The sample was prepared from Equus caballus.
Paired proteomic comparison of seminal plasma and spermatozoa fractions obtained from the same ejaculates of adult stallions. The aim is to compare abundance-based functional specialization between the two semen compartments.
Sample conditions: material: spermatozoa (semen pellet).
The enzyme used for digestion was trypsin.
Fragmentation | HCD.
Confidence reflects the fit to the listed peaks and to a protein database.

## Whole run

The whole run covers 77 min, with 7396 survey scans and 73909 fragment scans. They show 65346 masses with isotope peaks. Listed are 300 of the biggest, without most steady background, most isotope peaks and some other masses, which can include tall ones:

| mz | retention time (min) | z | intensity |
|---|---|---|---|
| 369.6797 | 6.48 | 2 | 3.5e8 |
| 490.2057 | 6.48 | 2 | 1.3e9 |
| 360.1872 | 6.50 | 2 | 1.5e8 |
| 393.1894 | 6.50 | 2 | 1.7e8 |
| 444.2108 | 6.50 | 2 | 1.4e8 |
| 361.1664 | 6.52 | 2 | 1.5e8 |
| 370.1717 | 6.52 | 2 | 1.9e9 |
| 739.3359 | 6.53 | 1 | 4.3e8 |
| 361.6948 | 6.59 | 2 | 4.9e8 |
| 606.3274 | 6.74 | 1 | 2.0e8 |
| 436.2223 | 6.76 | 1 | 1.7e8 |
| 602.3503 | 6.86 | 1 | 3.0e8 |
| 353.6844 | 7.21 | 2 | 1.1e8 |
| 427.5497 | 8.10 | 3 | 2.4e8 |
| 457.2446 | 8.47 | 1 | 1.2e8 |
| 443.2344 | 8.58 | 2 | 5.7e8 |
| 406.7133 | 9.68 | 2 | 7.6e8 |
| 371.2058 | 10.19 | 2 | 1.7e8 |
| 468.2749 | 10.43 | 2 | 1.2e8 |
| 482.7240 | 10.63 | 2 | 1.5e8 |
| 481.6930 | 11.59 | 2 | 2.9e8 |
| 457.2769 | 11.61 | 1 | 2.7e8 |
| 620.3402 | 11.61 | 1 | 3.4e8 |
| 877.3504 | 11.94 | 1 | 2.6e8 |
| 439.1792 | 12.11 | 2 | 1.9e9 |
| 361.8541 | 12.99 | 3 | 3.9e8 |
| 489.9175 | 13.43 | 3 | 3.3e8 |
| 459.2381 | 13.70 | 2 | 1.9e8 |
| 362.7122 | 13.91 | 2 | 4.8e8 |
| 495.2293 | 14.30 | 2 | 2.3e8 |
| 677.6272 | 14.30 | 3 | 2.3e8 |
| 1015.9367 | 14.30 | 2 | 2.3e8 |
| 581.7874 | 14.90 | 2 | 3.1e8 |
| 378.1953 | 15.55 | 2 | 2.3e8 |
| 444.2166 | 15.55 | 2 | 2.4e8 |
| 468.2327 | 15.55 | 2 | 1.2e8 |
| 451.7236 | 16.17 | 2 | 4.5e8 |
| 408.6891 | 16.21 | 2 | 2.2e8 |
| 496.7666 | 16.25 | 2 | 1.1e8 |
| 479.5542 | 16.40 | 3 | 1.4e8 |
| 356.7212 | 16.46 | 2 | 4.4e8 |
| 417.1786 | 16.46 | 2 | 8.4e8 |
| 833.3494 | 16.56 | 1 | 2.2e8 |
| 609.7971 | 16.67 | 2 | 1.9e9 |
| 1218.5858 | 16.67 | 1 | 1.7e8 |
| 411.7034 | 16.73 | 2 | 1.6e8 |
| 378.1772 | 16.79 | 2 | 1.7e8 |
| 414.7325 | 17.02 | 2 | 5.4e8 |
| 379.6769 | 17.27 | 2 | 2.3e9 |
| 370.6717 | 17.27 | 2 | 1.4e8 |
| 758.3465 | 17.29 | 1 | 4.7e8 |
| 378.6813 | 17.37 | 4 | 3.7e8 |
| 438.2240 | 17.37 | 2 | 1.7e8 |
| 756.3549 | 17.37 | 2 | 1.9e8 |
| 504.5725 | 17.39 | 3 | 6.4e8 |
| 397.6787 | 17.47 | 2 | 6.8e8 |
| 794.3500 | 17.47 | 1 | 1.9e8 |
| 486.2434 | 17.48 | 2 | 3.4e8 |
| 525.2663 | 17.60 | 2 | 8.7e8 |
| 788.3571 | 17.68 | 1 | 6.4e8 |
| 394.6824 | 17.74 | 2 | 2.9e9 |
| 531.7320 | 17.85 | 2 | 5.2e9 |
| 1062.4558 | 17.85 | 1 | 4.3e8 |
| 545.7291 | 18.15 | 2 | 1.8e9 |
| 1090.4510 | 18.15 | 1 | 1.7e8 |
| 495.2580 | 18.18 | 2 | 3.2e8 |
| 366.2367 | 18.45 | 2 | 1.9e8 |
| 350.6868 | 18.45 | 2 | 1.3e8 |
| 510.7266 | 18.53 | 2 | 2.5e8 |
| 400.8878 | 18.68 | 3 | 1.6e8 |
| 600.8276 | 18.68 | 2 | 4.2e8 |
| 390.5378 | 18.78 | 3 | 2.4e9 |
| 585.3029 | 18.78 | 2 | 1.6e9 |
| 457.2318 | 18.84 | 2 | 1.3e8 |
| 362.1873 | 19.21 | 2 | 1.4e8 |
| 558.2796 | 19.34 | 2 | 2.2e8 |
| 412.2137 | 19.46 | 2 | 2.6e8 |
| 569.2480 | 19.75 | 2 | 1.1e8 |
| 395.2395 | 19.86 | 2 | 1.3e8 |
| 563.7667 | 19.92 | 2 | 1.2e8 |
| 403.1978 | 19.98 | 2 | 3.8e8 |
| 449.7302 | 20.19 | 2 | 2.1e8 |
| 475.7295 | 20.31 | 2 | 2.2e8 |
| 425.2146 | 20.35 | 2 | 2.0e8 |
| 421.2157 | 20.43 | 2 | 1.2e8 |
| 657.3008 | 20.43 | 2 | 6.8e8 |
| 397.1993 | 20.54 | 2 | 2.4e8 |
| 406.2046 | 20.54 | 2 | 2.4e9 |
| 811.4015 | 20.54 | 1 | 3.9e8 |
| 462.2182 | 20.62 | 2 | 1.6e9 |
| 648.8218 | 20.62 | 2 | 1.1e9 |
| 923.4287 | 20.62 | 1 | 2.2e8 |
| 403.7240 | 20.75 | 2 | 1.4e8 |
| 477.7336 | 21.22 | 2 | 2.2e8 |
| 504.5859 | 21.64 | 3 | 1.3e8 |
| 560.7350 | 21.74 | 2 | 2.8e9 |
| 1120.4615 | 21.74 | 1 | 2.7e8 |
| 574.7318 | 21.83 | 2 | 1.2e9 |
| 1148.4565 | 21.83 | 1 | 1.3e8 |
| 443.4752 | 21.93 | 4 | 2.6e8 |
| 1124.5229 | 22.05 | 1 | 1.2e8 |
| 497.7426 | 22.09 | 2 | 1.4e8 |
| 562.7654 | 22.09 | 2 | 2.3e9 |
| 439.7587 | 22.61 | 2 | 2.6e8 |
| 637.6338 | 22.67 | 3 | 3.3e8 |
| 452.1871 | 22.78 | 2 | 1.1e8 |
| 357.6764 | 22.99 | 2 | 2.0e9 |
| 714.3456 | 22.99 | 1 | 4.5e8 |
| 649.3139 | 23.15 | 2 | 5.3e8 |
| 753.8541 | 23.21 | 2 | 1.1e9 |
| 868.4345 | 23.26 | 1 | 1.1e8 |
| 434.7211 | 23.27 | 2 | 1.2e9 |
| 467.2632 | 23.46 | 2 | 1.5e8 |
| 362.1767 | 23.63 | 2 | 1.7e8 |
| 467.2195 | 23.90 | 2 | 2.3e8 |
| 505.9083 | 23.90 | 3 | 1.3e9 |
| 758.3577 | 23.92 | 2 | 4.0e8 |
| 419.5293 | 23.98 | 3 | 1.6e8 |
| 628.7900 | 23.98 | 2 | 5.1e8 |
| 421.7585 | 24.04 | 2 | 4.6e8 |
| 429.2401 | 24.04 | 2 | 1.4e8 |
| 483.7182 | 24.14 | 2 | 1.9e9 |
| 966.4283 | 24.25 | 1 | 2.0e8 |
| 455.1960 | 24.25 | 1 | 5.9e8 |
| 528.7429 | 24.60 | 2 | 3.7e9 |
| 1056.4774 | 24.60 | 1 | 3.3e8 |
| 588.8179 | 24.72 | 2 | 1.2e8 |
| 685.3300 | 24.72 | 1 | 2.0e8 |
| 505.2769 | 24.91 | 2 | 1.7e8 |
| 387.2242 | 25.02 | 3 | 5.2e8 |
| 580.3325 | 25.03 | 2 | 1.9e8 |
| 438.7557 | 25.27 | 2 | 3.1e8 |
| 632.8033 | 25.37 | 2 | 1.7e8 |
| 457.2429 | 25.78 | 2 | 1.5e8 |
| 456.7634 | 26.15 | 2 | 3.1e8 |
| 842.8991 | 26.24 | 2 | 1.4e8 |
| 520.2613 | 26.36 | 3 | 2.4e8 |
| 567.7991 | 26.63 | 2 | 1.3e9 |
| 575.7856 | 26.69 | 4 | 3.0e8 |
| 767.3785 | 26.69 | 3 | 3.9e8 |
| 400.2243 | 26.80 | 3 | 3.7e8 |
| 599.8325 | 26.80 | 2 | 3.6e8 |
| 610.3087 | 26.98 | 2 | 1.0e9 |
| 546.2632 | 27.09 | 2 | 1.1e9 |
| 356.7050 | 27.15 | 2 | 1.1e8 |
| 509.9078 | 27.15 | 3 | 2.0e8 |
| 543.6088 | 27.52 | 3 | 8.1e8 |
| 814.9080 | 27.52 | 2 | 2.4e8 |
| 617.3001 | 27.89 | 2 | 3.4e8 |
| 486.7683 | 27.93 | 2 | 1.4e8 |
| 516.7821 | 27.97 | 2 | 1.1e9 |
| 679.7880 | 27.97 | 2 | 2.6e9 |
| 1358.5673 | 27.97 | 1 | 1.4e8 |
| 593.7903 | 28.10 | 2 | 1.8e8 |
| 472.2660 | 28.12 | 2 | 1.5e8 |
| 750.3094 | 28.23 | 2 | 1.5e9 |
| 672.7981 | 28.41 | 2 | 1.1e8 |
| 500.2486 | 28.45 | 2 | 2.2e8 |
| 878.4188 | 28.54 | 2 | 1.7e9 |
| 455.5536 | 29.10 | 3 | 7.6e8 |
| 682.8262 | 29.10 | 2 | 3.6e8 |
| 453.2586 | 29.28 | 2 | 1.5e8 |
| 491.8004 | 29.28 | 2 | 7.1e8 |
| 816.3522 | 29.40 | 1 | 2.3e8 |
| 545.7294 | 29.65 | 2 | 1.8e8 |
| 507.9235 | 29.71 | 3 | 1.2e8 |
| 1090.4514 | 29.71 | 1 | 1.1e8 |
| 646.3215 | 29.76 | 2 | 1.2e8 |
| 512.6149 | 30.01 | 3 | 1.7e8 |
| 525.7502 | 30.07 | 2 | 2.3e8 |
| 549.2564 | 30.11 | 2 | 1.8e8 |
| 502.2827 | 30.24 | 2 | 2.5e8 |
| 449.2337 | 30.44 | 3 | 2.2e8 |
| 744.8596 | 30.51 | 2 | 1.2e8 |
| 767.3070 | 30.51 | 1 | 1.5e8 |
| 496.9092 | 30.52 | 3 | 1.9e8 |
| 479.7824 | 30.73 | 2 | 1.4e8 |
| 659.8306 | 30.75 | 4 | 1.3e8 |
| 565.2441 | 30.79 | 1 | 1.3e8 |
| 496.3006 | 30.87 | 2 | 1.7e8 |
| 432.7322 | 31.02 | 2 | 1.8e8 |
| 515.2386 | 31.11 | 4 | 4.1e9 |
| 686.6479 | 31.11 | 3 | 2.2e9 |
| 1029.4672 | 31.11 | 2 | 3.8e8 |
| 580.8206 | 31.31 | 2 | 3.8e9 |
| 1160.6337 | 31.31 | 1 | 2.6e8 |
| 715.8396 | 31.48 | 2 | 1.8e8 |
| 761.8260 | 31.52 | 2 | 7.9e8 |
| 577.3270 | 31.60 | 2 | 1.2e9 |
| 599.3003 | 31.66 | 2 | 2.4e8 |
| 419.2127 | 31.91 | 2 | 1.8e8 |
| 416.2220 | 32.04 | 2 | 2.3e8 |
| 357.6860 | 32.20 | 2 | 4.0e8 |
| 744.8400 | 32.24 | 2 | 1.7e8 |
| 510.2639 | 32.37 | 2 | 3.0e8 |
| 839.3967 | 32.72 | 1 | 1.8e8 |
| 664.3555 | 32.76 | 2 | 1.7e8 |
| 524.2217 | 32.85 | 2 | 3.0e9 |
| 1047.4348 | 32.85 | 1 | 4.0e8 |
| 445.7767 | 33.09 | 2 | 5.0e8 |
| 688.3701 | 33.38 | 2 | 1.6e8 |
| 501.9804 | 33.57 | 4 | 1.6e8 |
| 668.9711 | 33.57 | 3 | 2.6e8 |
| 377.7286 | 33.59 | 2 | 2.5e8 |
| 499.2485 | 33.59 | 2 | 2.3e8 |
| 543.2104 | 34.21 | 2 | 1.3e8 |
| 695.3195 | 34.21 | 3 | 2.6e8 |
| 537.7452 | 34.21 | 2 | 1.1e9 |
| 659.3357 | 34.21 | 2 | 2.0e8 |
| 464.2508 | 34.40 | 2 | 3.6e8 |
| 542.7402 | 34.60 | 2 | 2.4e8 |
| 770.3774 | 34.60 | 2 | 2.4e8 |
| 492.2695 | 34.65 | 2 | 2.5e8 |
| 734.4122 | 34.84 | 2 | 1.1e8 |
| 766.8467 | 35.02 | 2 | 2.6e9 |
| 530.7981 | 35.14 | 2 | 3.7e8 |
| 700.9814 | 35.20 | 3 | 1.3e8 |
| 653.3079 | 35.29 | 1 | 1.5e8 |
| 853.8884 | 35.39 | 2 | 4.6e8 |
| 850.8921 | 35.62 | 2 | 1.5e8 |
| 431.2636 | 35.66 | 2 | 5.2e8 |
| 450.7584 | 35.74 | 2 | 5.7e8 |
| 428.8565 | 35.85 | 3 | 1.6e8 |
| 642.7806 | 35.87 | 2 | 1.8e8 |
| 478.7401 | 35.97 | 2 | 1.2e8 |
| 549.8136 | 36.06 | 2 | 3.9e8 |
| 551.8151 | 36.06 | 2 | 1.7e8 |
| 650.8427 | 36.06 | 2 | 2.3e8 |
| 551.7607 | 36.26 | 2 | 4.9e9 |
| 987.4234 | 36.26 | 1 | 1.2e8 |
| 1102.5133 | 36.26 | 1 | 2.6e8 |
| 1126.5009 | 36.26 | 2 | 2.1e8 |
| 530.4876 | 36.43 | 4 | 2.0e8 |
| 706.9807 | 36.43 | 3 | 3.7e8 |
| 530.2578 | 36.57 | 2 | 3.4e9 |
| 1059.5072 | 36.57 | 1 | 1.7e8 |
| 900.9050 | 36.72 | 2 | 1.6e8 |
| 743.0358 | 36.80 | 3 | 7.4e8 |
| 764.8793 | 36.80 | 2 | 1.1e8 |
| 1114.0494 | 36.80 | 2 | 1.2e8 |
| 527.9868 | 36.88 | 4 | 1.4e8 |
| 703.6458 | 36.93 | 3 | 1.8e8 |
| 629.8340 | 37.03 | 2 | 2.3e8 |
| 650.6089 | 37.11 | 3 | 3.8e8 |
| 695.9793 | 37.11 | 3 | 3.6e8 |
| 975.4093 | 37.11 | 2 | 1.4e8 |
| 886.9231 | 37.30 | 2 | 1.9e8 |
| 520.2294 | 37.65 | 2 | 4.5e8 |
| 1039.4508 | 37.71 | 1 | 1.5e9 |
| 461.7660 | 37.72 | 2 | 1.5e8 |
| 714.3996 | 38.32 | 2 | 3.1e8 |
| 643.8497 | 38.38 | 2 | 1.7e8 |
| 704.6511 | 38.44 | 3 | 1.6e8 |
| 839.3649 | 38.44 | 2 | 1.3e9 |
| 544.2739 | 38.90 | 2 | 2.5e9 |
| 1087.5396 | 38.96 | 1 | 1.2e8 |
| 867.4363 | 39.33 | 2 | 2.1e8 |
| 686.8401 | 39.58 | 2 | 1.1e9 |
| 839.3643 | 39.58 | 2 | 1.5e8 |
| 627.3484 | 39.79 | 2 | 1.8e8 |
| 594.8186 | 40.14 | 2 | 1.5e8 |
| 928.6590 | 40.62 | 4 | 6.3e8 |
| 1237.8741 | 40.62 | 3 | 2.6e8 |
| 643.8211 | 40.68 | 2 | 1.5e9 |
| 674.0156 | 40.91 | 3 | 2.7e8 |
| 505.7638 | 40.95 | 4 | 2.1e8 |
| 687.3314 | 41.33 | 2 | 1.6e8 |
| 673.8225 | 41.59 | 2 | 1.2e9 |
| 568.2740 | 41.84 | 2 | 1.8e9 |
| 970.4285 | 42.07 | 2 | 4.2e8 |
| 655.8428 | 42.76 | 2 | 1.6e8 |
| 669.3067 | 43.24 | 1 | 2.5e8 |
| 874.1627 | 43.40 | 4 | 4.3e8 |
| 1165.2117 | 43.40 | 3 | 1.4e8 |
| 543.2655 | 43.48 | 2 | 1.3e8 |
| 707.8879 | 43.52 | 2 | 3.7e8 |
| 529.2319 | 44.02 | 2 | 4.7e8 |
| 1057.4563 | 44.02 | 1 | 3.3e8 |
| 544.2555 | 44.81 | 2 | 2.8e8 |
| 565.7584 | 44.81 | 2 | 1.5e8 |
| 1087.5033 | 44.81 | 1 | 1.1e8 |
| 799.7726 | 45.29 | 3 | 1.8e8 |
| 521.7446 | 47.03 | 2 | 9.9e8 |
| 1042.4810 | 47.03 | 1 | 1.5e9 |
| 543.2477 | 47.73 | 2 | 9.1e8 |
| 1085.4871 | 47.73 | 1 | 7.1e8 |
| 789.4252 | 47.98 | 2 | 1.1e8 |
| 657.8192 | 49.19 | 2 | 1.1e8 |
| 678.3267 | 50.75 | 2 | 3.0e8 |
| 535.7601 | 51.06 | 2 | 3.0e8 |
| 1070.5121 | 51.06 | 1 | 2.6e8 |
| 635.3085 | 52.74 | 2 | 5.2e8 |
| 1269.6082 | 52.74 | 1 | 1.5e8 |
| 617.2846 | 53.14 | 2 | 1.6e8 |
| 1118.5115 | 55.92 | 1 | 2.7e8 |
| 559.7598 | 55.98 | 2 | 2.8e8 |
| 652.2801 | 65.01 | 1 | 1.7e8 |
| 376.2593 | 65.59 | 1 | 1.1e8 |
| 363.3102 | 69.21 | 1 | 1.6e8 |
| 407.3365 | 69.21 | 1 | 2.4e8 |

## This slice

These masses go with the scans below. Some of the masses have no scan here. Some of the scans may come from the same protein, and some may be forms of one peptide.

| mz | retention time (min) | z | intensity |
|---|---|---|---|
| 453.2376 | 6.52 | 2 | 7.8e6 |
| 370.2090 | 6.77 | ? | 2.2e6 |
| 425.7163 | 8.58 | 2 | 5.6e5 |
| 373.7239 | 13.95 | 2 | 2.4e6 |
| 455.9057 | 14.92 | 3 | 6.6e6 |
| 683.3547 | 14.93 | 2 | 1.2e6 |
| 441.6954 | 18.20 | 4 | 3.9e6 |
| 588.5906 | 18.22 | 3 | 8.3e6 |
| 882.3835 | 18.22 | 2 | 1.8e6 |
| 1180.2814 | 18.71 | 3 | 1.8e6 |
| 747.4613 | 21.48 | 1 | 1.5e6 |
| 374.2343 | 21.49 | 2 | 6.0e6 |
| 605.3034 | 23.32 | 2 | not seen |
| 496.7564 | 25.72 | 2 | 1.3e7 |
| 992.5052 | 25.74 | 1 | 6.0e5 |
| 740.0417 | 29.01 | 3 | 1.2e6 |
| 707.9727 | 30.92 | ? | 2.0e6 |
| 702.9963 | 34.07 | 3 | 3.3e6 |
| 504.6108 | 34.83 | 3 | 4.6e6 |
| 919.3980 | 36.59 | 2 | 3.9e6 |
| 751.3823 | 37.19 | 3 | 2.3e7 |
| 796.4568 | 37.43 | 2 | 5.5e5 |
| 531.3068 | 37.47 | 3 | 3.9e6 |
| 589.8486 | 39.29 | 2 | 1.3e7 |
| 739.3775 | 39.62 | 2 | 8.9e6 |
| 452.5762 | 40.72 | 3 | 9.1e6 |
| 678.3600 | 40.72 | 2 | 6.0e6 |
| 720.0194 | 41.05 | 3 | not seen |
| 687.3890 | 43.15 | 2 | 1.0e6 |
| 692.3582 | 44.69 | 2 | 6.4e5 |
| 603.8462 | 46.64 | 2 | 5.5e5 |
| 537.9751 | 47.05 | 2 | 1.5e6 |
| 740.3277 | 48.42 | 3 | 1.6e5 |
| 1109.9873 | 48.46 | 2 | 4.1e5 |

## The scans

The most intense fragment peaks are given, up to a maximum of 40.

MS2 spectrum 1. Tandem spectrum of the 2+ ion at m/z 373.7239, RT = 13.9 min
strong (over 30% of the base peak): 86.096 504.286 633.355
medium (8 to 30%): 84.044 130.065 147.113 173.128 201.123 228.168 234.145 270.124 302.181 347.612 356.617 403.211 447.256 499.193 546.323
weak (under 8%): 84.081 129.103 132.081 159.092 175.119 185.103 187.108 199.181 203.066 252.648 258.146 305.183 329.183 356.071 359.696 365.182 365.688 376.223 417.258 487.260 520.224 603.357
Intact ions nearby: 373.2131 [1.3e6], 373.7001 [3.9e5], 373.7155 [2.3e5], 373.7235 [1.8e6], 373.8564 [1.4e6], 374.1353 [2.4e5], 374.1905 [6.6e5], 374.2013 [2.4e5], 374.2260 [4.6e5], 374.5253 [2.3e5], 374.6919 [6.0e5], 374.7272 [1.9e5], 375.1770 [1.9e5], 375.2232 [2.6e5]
Annotation: 84.081 K-NH3 immonium, 86.096 L/I immonium, 129.103 y1-H2O+, 147.113 y1+, 173.128 a2+, 187.108 internal SV, 201.123 b2+, 234.145 y2+, 258.146 internal SVA, 305.183 y3+, 329.183 internal SVAA, 376.223 y4+, 447.256 y5+, 546.323 y6+, 633.355 y7+
Rank 1: ISVAAASK
Probability: 0.99
Next best: none

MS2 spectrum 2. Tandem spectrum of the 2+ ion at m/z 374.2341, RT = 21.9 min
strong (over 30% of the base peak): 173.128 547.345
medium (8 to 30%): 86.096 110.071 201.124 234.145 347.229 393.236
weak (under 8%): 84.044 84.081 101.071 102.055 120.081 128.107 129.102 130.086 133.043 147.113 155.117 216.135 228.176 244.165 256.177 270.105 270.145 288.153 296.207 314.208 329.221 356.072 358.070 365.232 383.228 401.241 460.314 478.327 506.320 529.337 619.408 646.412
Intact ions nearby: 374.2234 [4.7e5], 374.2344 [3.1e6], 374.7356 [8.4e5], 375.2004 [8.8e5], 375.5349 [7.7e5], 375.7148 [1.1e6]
Annotation: 84.081 K-NH3 immonium, 86.096 L/I immonium, 129.102 y1-H2O+, 130.086 y1-NH3+, 147.113 y1+, 173.128 a2+, 201.124 b2+, 216.135 y2-H2O+, 234.145 y2+, 270.145 b3-H2O+, 288.153 b3+, 314.208 internal SLL, 329.221 y3-H2O+, 347.229 y3+, 365.232 precursor-H2O++, 383.228 b4-H2O+, 401.241 b4+, 460.314 y4+, 529.337 y5-H2O+, 547.345 y5+, 646.412 y6+
Rank 1: TVSLLSK
Probability: 0.99
Next best: none

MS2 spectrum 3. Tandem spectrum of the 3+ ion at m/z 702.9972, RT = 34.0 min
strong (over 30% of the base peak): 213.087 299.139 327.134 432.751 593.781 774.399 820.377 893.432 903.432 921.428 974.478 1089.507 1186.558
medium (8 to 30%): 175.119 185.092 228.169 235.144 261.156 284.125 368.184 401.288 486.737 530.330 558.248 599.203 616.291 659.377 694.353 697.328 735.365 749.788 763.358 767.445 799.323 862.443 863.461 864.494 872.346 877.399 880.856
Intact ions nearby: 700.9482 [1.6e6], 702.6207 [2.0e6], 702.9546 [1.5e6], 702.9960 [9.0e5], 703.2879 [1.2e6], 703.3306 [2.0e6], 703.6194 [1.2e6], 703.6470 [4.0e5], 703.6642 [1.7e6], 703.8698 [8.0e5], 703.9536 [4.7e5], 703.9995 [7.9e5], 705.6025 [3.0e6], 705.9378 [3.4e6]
Annotation: 175.119 y1+, 185.092 internal PD-CO, 213.087 internal PD, 284.125 internal PDA, 401.288 y3+, 530.330 y4+, 558.248 b10-H2O++, 593.781 y10++, 616.291 b5+, 659.377 y5+, 697.328 precursor-NH3+++, 735.365 a6+, 763.358 b6+, 774.399 y6+, 820.377 b7+, 893.432 a8+, 921.428 b8+, 974.478 y8+, 1089.507 y9+, 1186.558 y10+
Rank 1: LREGC[+57.0215]FGTPDAEDEELLR
Probability: 0.99
Next best: none

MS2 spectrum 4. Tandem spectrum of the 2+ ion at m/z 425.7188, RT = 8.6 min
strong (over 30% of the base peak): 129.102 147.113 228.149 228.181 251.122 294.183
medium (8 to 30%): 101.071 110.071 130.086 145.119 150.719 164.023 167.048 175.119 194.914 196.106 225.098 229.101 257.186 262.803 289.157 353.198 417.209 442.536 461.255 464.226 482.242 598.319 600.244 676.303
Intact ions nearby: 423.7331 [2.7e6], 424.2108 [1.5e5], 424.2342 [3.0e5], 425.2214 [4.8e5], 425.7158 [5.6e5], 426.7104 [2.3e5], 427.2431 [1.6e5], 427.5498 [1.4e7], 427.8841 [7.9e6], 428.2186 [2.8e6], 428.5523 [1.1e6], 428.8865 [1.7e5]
Annotation: nothing assigned
Rank 1: no confident match

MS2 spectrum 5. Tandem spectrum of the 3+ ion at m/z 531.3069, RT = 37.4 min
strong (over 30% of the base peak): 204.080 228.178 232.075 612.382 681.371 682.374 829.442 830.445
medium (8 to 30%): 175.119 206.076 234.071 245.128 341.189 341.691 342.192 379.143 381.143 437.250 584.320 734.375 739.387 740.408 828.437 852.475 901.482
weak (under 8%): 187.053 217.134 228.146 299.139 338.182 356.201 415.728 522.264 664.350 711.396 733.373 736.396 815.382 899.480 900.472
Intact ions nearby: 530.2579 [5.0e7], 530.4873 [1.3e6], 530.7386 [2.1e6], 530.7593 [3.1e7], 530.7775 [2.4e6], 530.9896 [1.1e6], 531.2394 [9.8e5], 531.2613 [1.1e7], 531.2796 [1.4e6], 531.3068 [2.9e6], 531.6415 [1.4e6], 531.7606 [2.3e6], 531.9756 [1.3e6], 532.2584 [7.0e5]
Annotation: 175.119 y1+, 612.382 y5+, 711.396 a6+, 739.387 b6+, 852.475 b7+
Rank 1: WARDPLLQPLNLR
Probability: 0.90
Next best: none
Apparently also in the isolation window: C[+57.0215]AFPFVYR/2 at m/z 530.26, with 232.075 b2+, 338.182 y2+, 379.143 b3+, 437.250 y3+, 584.320 y4+, 681.371 y5+, 828.437 y6+, 899.480 y7+

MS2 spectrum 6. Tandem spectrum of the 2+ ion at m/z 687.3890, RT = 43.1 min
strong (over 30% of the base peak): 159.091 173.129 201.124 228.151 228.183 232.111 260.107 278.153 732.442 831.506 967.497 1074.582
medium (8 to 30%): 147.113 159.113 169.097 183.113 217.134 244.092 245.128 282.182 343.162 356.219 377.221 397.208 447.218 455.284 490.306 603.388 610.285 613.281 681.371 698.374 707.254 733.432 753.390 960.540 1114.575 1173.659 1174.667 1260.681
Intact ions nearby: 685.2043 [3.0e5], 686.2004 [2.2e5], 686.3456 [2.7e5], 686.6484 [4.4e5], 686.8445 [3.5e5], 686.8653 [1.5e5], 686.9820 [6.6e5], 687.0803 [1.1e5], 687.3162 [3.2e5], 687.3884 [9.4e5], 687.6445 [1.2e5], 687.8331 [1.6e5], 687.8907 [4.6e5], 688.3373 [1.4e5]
Annotation: 147.113 y1+, 173.129 a2+, 183.113 b2-H2O+, 201.124 b2+, 244.092 internal NE, 278.153 y2+, 282.182 b3-H2O+, 343.162 internal VNE, 356.219 internal ELL, 377.221 y3+, 397.208 b4-NH3+, 455.284 internal VELL, 490.306 y4+, 603.388 y5+, 732.442 y6+, 831.506 y7+, 960.540 y8+, 1074.582 y9+, 1173.659 y10+, 1174.667 y10+ isotope, 1260.681 y11+
Rank 1: ISVNEVELLVMK
Probability: 0.99
Next best: none

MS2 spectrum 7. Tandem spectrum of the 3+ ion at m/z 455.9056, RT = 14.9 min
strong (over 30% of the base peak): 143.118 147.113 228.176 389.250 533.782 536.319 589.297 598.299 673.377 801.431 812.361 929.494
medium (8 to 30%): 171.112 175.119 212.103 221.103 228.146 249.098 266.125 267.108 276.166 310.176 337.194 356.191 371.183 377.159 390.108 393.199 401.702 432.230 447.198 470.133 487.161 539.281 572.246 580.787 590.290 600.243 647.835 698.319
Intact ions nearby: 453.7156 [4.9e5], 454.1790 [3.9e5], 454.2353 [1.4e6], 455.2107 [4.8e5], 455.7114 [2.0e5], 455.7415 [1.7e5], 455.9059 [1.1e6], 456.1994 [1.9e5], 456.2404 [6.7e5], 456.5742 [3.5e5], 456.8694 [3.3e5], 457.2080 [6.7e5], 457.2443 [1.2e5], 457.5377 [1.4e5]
Annotation: 143.118 a2+, 171.112 b2+, 175.119 y1+, 249.098 internal EH-H2O, 266.125 internal HQ, 267.108 internal EH, 276.166 y2+, 337.194 y5++, 356.191 y8+++, 389.250 y3+, 533.782 y8++, 536.319 y4+, 589.297 y9-H2O++, 598.299 y9++, 647.835 y10++, 673.377 y5+, 801.431 y6+, 929.494 y7+
Rank 1: AVEHQQHFLTR
Probability: 0.99
Next best: none

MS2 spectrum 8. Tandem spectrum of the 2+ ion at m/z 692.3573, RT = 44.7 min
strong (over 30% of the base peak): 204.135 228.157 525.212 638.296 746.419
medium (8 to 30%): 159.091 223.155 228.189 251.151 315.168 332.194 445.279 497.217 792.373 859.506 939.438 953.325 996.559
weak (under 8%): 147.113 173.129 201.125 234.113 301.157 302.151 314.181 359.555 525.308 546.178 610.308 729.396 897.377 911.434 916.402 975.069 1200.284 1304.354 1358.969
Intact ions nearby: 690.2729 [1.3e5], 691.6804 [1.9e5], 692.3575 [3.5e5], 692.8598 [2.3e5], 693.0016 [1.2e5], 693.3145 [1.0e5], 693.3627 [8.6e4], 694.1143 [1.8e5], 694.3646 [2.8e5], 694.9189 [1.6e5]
Annotation: 147.113 y1+, 204.135 y2+, 223.155 internal LH-CO, 251.151 internal LH, 302.151 internal PGF, 314.181 y3-H2O+, 315.168 y3-NH3+, 332.194 y3+, 445.279 y4+, 497.217 a4+, 525.212 b4+, 610.308 b11-H2O++, 638.296 b5+, 729.396 y7-NH3+, 746.419 y7+, 792.373 b7+, 859.506 y8+, 939.438 b8+, 996.559 y9+
Rank 1: [+27.9949]-DMLHLPGFLQGK
Probability: 0.85
Next best: none

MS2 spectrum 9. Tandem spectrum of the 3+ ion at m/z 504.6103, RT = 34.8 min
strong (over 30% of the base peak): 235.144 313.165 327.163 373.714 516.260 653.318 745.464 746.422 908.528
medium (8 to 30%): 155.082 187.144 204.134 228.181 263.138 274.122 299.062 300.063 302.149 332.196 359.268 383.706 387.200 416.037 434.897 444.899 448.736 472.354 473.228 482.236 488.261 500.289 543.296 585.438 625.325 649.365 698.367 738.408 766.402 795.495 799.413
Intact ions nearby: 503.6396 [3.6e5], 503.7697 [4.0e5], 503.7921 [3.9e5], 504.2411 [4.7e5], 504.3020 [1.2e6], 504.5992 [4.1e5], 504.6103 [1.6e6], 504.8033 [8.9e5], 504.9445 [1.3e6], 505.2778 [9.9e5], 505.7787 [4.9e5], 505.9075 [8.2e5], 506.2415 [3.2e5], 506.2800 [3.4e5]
Compared with scan 8, this peptide measures about 128.11 Da heavier. Recurring here: scan 8's y2+, y3+ and y7+. Shifted by that mass: that scan's b4+ to 653.318 (b5+ here), b5+ to 766.402 (b6+ here).
Annotation: 155.082 internal PG, 204.134 y2+, 302.149 internal PGF, 327.163 b5++, 332.196 y3+, 373.714 y7++, 383.706 b6++, 516.260 b4+, 543.296 internal PGFLQ, 625.325 a5+, 649.365 y6+, 653.318 b5+, 738.408 a6+, 746.422 y7+, 766.402 b6+
Rank 1: RDMLHLPGFLQGK
Probability: 0.99
Next best: none

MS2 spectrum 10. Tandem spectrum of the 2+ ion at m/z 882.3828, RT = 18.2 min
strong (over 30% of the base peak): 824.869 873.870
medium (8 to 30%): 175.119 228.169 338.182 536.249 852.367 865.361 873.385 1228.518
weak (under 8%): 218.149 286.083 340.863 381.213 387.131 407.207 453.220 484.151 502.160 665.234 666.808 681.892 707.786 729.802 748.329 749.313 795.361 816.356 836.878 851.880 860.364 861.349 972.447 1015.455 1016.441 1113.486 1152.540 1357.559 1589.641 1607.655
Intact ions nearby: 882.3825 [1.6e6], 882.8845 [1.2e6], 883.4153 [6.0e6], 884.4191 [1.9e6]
Annotation: 175.119 y1+, 407.207 y3+, 536.249 y4+, 666.808 y10++, 729.802 b12++, 748.329 y6+, 816.356 y13-NH3++, 824.869 y13++, 873.385 precursor-H2O++, 873.870 precursor-NH3++, 1015.455 y8-NH3+, 1016.441 b8+, 1113.486 b9+, 1228.518 b10+, 1357.559 b11+, 1589.641 b13+
Rank 1: DGVC[+57.0215]YHQRPDETMR
Probability: 0.99
Next best: none

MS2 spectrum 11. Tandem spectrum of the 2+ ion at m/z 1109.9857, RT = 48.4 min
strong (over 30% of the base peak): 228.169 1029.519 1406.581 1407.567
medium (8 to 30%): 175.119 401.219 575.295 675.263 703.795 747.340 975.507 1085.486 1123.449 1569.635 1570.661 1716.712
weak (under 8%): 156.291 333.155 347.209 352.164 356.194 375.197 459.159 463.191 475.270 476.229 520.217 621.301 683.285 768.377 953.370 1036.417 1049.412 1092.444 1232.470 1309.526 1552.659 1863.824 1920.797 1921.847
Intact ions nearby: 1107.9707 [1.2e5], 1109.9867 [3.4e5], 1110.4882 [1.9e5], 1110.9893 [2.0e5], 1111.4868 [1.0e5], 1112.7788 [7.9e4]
Annotation: 175.119 y1+, 333.155 internal QGF, 352.164 internal GFF, 356.194 b4+, 476.229 y3+, 575.295 y4+, 703.795 y11++, 747.340 y6+, 1036.417 y8+, 1123.449 y9+, 1309.526 y10+, 1406.581 y11+, 1569.635 y12+, 1716.712 y13+, 1920.797 y15+
Rank 1: GIQGFFYPWSC[+57.0215]EGDVWDR
Probability: 0.99
Next best: none

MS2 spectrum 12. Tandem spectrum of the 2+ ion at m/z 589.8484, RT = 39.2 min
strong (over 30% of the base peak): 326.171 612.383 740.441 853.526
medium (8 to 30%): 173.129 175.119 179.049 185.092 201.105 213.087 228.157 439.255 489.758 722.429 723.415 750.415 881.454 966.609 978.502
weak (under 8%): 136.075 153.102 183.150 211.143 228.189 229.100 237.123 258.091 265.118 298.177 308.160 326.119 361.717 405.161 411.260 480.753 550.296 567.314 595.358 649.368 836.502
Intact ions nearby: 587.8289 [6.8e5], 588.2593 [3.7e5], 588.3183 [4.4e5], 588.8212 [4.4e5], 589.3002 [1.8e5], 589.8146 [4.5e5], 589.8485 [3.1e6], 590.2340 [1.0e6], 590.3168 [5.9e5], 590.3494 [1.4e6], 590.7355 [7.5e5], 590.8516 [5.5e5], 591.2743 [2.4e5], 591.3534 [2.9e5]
Against scan 5, this peptide measures about 413.22 Da lighter. Shared peaks include that scan's y1+ and y5+. Moved by the same mass: that scan's b6+ to 326.171 (b3+ here), b7+ to 439.255 (b4+ here).
Annotation: 175.119 y1+, 183.150 internal PL-CO, 185.092 a2+, 211.143 internal PL, 213.087 b2+, 298.177 a3+, 308.160 b3-H2O+, 326.171 b3+, 411.260 a4+, 439.255 b4+, 567.314 b5+, 595.358 y5-NH3+, 612.383 y5+, 723.415 y6-NH3+, 740.441 y6+, 836.502 y7-NH3+, 853.526 y7+, 966.609 y8+
Rank 1: DPLLQPLNLR
Probability: 0.99
Next best: none
Apparently also in the isolation window: SIPMTVDFIR/2 at m/z 589.82, with 550.296 y4+, 649.368 y5+, 750.415 y6+, 881.454 y7+, 978.502 y8+

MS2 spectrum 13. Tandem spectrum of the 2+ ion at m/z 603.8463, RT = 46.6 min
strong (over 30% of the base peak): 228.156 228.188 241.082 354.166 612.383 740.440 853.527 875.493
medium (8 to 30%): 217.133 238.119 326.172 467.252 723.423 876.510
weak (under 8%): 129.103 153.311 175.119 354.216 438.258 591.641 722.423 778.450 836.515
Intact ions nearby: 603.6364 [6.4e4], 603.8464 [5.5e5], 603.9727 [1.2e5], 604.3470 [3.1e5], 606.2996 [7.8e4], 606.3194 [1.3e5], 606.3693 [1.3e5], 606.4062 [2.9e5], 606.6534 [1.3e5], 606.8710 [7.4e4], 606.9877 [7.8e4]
Against scan 12, this peptide measures about 28.00 Da heavier. Shared peaks include scan 12's y1+, y5+, y6+ and y7+. Moved by the same mass: that scan's b2+ to 241.082, b3+ to 354.166, b4+ to 467.252.
Annotation: 175.119 y1+, 241.082 b2+, 326.172 a3+, 354.166 b3+, 467.252 b4+, 612.383 y5+, 740.440 y6+, 853.527 y7+
Rank 1: [+27.9949]-DPLLQPLNLR
Probability: 0.85
Next best: none

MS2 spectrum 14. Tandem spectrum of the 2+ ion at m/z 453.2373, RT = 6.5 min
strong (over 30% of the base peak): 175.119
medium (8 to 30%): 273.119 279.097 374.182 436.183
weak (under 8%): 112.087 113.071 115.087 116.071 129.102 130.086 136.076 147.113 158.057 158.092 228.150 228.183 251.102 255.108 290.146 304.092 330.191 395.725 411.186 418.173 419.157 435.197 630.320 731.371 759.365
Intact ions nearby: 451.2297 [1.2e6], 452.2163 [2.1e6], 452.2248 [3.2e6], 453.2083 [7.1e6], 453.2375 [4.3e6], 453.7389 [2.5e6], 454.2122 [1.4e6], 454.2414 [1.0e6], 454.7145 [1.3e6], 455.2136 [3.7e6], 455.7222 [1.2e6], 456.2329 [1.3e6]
Annotation: 112.087 R-NH3 immonium, 129.102 y1-H2O+, 130.086 y1-NH3+, 147.113 y1+, 255.108 b2-NH3+, 395.725 y7++, 630.320 b6+, 731.371 a7+, 759.365 b7+
Rank 1: DRGTLSEK
Probability: 0.80
Next best: none

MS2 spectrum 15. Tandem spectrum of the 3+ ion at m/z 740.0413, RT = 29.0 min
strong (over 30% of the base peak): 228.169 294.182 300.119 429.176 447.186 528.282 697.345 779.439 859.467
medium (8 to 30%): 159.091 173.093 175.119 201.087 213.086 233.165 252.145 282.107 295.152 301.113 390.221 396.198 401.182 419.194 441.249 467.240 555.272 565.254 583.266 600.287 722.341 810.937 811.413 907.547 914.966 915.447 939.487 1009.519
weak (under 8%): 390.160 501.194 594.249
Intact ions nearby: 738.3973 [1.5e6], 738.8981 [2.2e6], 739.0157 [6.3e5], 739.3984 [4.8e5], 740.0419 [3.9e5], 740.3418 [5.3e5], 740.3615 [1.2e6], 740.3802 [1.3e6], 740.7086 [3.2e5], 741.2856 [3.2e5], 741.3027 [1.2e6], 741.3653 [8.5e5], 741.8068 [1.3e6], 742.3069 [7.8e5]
Annotation: 173.093 a2+, 175.119 y1+, 201.087 b2+, 301.113 internal GDQ, 390.221 y7++, 501.194 b5+, 779.439 y7+, 810.937 y15++, 859.467 y16++, 907.547 y8+, 1009.519 y19++
Rank 1: AEGDQPGENVSQVKPPEAPLR
Probability: 0.90
Next best: none

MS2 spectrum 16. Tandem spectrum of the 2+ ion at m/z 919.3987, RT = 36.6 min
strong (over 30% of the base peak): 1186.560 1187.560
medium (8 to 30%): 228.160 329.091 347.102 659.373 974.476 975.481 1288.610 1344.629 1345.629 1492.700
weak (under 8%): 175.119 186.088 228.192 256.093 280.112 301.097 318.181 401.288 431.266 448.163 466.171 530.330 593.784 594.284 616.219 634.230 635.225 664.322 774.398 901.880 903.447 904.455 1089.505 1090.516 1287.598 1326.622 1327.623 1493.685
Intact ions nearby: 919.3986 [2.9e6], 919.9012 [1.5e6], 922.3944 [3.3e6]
Against scan 3, this peptide measures about 269.19 Da lighter. The peaks in common include scan 3's y3+, y4+, y5+, y6+, y8+, y9+, y10+ and y10++. Shifted by that mass: scan 3's b5+ to 347.102 (b3+ here).
Annotation: 175.119 y1+, 329.091 b3-H2O+, 347.102 b3+, 401.288 y3+, 530.330 y4+, 593.784 y10++, 634.230 b6-H2O+, 659.373 y5+, 774.398 y6+, 903.447 y7+, 904.455 y7+ isotope, 974.476 y8+, 1089.505 y9+, 1090.516 y9+ isotope, 1186.560 y10+, 1287.598 y11+, 1326.622 y12-H2O+, 1344.629 y12+
Rank 1: EGC[+57.0215]FGTPDAEDEELLR
Probability: 0.99
Next best: none

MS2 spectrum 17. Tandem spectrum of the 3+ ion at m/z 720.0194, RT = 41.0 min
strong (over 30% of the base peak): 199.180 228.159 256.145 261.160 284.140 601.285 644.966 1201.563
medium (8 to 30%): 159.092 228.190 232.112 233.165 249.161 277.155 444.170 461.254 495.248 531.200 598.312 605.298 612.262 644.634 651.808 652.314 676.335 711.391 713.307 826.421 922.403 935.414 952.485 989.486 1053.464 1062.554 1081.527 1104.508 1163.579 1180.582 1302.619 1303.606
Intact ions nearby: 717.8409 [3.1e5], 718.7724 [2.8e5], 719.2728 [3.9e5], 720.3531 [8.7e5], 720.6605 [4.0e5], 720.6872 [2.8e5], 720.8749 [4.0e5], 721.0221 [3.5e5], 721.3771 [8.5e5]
Annotation: nothing assigned
Rank 1: unknown

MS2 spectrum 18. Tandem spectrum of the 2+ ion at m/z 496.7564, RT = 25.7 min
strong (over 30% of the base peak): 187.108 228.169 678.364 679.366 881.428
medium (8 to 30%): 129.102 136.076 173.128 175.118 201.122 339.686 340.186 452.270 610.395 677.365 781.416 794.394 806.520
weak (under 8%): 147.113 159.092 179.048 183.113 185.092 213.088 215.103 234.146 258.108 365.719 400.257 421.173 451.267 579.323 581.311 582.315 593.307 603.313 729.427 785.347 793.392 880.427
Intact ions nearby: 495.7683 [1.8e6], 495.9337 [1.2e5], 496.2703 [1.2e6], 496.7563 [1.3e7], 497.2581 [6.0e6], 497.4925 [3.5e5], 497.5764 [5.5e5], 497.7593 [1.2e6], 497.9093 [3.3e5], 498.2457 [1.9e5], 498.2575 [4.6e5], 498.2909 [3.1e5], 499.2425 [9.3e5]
Annotation: 136.076 Y immonium, 173.128 a2+, 175.118 y1+, 183.113 b2-H2O+, 201.122 b2+, 451.267 y3+, 677.365 y5+
Rank 1: LSDPEYLR
Probability: 0.90
Next best: none

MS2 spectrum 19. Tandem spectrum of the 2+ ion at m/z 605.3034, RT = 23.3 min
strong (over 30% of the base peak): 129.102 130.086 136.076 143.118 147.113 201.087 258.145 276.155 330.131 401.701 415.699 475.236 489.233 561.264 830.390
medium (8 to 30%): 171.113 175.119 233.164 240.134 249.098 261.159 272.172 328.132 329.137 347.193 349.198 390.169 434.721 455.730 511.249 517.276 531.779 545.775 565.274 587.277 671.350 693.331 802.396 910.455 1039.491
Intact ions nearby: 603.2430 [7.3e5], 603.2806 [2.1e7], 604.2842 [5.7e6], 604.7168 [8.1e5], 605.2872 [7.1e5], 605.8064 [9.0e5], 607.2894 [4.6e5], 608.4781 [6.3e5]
Compared with scan 7, the neutral mass is about 156.10 Da lighter. Shared peaks include scan 7's b2+. Shifted by that mass, divided by the ion's charge: that scan's y5+ to 517.276 (y4+ here), y8++ to 455.730 (y7++ here).
Annotation: 143.118 a2+, 171.113 b2+, 415.699 b7++, 455.730 y7++, 489.233 b8++, 511.249 y8-H2O++, 517.276 y4+, 545.775 b9++, 565.274 b5+, 693.331 b6+, 802.396 a7+, 830.390 b7+, 910.455 y7+, 1039.491 y8+
Rank 1: AVEHQQHFLT
Probability: 0.99
Next best: none

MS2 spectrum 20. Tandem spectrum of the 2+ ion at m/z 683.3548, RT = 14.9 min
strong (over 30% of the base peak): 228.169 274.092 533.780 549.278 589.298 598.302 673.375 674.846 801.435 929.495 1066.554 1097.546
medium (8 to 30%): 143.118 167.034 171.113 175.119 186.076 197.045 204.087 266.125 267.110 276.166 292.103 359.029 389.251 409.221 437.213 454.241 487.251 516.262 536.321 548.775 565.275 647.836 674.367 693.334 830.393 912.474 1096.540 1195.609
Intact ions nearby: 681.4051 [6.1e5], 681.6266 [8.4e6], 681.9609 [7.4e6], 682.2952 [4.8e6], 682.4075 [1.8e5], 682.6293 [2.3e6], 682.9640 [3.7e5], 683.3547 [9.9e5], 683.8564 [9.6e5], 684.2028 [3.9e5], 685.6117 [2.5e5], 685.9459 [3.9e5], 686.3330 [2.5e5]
The same neutral mass as scan 7, in a different charge state and at about the same time. Recurring here: that scan's y3+, y4+, y5+, y6+, y7+, y8++, y9++ and y10++.
Annotation: 143.118 a2+, 171.113 b2+, 175.119 y1+, 266.125 internal HQ, 267.110 internal EH, 276.166 y2+, 389.251 y3+, 409.221 a4+, 437.213 b4+, 533.780 y8++, 536.321 y4+, 565.275 b5+, 589.298 y9-H2O++, 598.302 y9++, 647.836 y10++, 673.375 y5+, 674.846 precursor-NH3++, 693.334 b6+, 801.435 y6+, 830.393 b7+, 912.474 y7-NH3+, 929.495 y7+, 1066.554 y8+, 1195.609 y9+
Rank 1: AVEHQQHFLTR
Probability: 0.99
Next best: none

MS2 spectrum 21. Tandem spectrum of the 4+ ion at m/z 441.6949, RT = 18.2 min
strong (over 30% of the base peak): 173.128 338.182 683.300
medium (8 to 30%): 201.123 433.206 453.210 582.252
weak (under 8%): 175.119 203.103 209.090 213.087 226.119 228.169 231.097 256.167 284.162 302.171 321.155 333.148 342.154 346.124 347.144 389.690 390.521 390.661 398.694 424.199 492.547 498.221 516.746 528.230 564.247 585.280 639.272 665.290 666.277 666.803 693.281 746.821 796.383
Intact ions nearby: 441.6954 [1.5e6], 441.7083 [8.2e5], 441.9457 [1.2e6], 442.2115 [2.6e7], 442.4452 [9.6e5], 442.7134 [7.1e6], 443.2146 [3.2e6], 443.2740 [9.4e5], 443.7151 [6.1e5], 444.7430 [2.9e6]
Annotation: 175.119 y1+, 390.521 y9+++, 498.221 y11+++, 516.746 y8++, 585.280 y9++, 666.803 y10++, 746.821 y11++
Rank 1: DGVC[+57.0215]YHQRPDETMR
Probability: 0.90
Next best: none

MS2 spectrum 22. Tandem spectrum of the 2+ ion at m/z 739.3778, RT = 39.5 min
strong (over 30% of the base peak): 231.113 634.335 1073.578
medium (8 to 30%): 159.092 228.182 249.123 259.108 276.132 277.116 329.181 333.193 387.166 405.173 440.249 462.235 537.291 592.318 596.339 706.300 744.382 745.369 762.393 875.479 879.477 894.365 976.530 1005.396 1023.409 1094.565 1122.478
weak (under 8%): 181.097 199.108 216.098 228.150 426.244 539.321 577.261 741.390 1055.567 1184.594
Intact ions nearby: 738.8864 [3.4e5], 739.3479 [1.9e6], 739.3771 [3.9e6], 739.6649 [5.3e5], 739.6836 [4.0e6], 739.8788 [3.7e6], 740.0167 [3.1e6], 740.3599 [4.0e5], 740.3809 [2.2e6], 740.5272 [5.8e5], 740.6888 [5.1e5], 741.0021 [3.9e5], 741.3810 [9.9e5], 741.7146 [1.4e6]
Annotation: 159.092 W immonium, 181.097 internal PT-H2O, 199.108 internal PT, 249.123 a2+, 259.108 b2-H2O+, 276.132 internal FQ, 277.116 b2+, 333.193 y2+, 387.166 b3-H2O+, 405.173 b3+, 440.249 internal QPTI, 592.318 y10-H2O++, 634.335 y5+, 745.369 y6-NH3+, 762.393 y6+, 875.479 y7+, 976.530 y8+, 1055.567 y9-H2O+, 1073.578 y9+
Rank 1: EFQPTIQPGFWK
Probability: 0.99
Next best: none
Apparently also in the isolation window: KAEPLGPWSQVEGMEDWEK/3 at m/z 739.35, with 329.181 b3+, 462.235 y3+, 539.321 b5+, 577.261 y4+, 596.339 b6+, 706.300 y5+, 879.477 b8+, 894.365 y7+, 1023.409 y8+, 1094.565 b10+, 1122.478 y9+

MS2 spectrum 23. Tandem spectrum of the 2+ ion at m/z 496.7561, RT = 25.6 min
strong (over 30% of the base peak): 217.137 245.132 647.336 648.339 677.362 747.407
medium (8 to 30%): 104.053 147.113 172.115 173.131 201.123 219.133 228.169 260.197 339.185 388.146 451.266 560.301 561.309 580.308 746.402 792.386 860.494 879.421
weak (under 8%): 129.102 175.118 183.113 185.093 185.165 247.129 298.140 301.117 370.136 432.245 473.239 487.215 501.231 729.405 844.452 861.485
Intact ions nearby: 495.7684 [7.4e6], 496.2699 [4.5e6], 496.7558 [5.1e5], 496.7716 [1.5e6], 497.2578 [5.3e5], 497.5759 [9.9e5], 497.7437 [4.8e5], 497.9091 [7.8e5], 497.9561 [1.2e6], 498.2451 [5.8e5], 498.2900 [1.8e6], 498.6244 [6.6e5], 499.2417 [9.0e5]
Same precursor as scan 18 and at about the same time. Recurring here: scan 18's b2+, y1+, y3+ and y5+.
Annotation: 173.131 a2+, 175.118 y1+, 183.113 b2-H2O+, 201.123 b2+, 298.140 b3-H2O+, 339.185 y5++, 451.266 y3+, 580.308 y4+, 677.362 y5+, 792.386 y6+, 879.421 y7+
Rank 1: LSDPEYLR
Probability: 0.99
Next best: none
Apparently also in the isolation window: MLVSGAGDIK/2 at m/z 495.77, with 147.113 y1+, 245.132 b2+, 260.197 y2+, 432.245 y4+, 560.301 y6+, 647.336 y7+, 746.402 y8+

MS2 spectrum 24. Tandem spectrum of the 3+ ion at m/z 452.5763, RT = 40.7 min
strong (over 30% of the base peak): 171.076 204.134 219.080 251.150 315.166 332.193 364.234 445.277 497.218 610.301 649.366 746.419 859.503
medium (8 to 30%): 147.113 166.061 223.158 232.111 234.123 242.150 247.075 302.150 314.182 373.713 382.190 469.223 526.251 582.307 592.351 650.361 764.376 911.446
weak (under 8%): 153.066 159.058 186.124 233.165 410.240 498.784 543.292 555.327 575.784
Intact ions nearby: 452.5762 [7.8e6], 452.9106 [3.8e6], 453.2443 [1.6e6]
Compared with scan 8, the neutral mass is about 27.99 Da lighter. The peaks in common include scan 8's y1+, y2+, y3+, y4+, y7+ and y8+. Moved by the same mass: that scan's b4+ to 497.218, b5+ to 610.301, b7+ to 764.376, b8+ to 911.446.
Annotation: 147.113 y1+, 186.124 y2-H2O+, 204.134 y2+, 219.080 a2+, 223.158 internal LH-CO, 242.150 internal LQ, 247.075 b2+, 251.150 internal LH, 302.150 internal PGF, 314.182 y3-H2O+, 315.166 y3-NH3+, 332.193 y3+, 364.234 internal LHL, 373.713 y7++, 382.190 internal MLH, 445.277 y4+, 469.223 a4+, 497.218 b4+, 498.784 y9++, 543.292 internal PGFLQ, 555.327 y10++, 582.307 a5+, 592.351 y5+, 610.301 b5+, 649.366 y6+, 746.419 y7+, 764.376 b7+, 859.503 y8+, 911.446 b8+
Rank 1: DMLHLPGFLQGK
Probability: 0.99
Next best: none

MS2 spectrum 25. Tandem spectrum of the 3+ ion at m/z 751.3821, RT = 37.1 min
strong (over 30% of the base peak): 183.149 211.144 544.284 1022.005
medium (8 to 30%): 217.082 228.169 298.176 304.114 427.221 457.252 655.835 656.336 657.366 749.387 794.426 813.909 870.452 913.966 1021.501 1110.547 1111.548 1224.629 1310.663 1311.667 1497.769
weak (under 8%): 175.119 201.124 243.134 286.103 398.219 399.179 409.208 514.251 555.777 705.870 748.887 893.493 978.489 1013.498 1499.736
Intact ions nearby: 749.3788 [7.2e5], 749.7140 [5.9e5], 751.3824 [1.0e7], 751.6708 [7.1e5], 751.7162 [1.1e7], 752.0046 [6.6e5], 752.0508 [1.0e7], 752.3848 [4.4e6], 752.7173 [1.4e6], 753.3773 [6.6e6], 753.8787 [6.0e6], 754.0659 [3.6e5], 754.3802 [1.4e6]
Annotation: nothing assigned
Rank 1: not identified

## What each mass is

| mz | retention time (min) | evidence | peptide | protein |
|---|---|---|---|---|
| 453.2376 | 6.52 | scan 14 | DRGTLSEK (uncertain) | TMEM190, if the peptide is right |
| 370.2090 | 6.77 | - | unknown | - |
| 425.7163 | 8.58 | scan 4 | unknown | - |
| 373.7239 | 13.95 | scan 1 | ISVAAASK | PSMB5 |
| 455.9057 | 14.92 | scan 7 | AVEHQQHFLTR | C13H16orf89 |
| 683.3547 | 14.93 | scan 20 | AVEHQQHFLTR | C13H16orf89 |
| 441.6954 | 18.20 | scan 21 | DGVC[+57.0215]YHQRPDETMR | TMEM190 |
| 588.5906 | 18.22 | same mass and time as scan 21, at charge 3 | DGVC[+57.0215]YHQRPDETMR | TMEM190 |
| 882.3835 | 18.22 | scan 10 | DGVC[+57.0215]YHQRPDETMR | TMEM190 |
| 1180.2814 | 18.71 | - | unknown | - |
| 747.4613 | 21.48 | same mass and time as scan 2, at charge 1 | TVSLLSK | TMEM190 |
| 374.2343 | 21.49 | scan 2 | TVSLLSK | TMEM190 |
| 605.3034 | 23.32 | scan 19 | AVEHQQHFLT | C13H16orf89 |
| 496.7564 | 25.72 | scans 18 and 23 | LSDPEYLR | C13H16orf89 |
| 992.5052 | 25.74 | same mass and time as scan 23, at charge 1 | LSDPEYLR | C13H16orf89 |
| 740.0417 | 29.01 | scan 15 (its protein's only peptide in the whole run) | AEGDQPGENVSQVKPPEAPLR | Interferon alpha inducible protein 27 like 2 (F6R3J6) (rests on one peptide) |
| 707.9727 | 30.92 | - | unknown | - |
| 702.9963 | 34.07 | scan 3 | LREGC[+57.0215]FGTPDAEDEELLR | C13H16orf89 |
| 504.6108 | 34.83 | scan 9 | RDMLHLPGFLQGK | TMEM190 |
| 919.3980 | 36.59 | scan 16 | EGC[+57.0215]FGTPDAEDEELLR | C13H16orf89 |
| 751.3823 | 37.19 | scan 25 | unknown | - |
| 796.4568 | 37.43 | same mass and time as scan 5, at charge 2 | WARDPLLQPLNLR | C13H16orf89 |
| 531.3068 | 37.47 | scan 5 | WARDPLLQPLNLR | C13H16orf89 |
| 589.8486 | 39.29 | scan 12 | DPLLQPLNLR | C13H16orf89 |
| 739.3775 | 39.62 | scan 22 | EFQPTIQPGFWK | C13H16orf89 |
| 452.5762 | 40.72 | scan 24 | DMLHLPGFLQGK | TMEM190 |
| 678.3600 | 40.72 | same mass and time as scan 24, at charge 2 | DMLHLPGFLQGK | TMEM190 |
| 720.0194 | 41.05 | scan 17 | unknown | - |
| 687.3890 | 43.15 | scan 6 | ISVNEVELLVMK | PSMD13 |
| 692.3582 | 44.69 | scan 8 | [+27.9949]-DMLHLPGFLQGK | TMEM190 |
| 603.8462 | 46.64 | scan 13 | [+27.9949]-DPLLQPLNLR | C13H16orf89 |
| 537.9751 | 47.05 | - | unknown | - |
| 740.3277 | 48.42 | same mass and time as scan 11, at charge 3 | GIQGFFYPWSC[+57.0215]EGDVWDR | TMEM190 |
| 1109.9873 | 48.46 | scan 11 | GIQGFFYPWSC[+57.0215]EGDVWDR | TMEM190 |

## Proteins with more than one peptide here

- Scans 2, 8, 9, 10, 11, 21 and 24: 5 peptides of Transmembrane protein 190 (TMEM190, A0A3Q2HJ43). These scans cover residues 23-40, 64-77, 107-119 and 125-131 of its 181 residues. Scan 14 may belong here too.
- Scans 3, 5, 7, 12, 13, 16, 18, 19, 20, 22 and 23: 8 peptides of Chromosome 13 C16orf89 homolog (C13H16orf89, F6XS73). These scans cover residues 125-137, 158-177 and 327-355 of its 407 residues.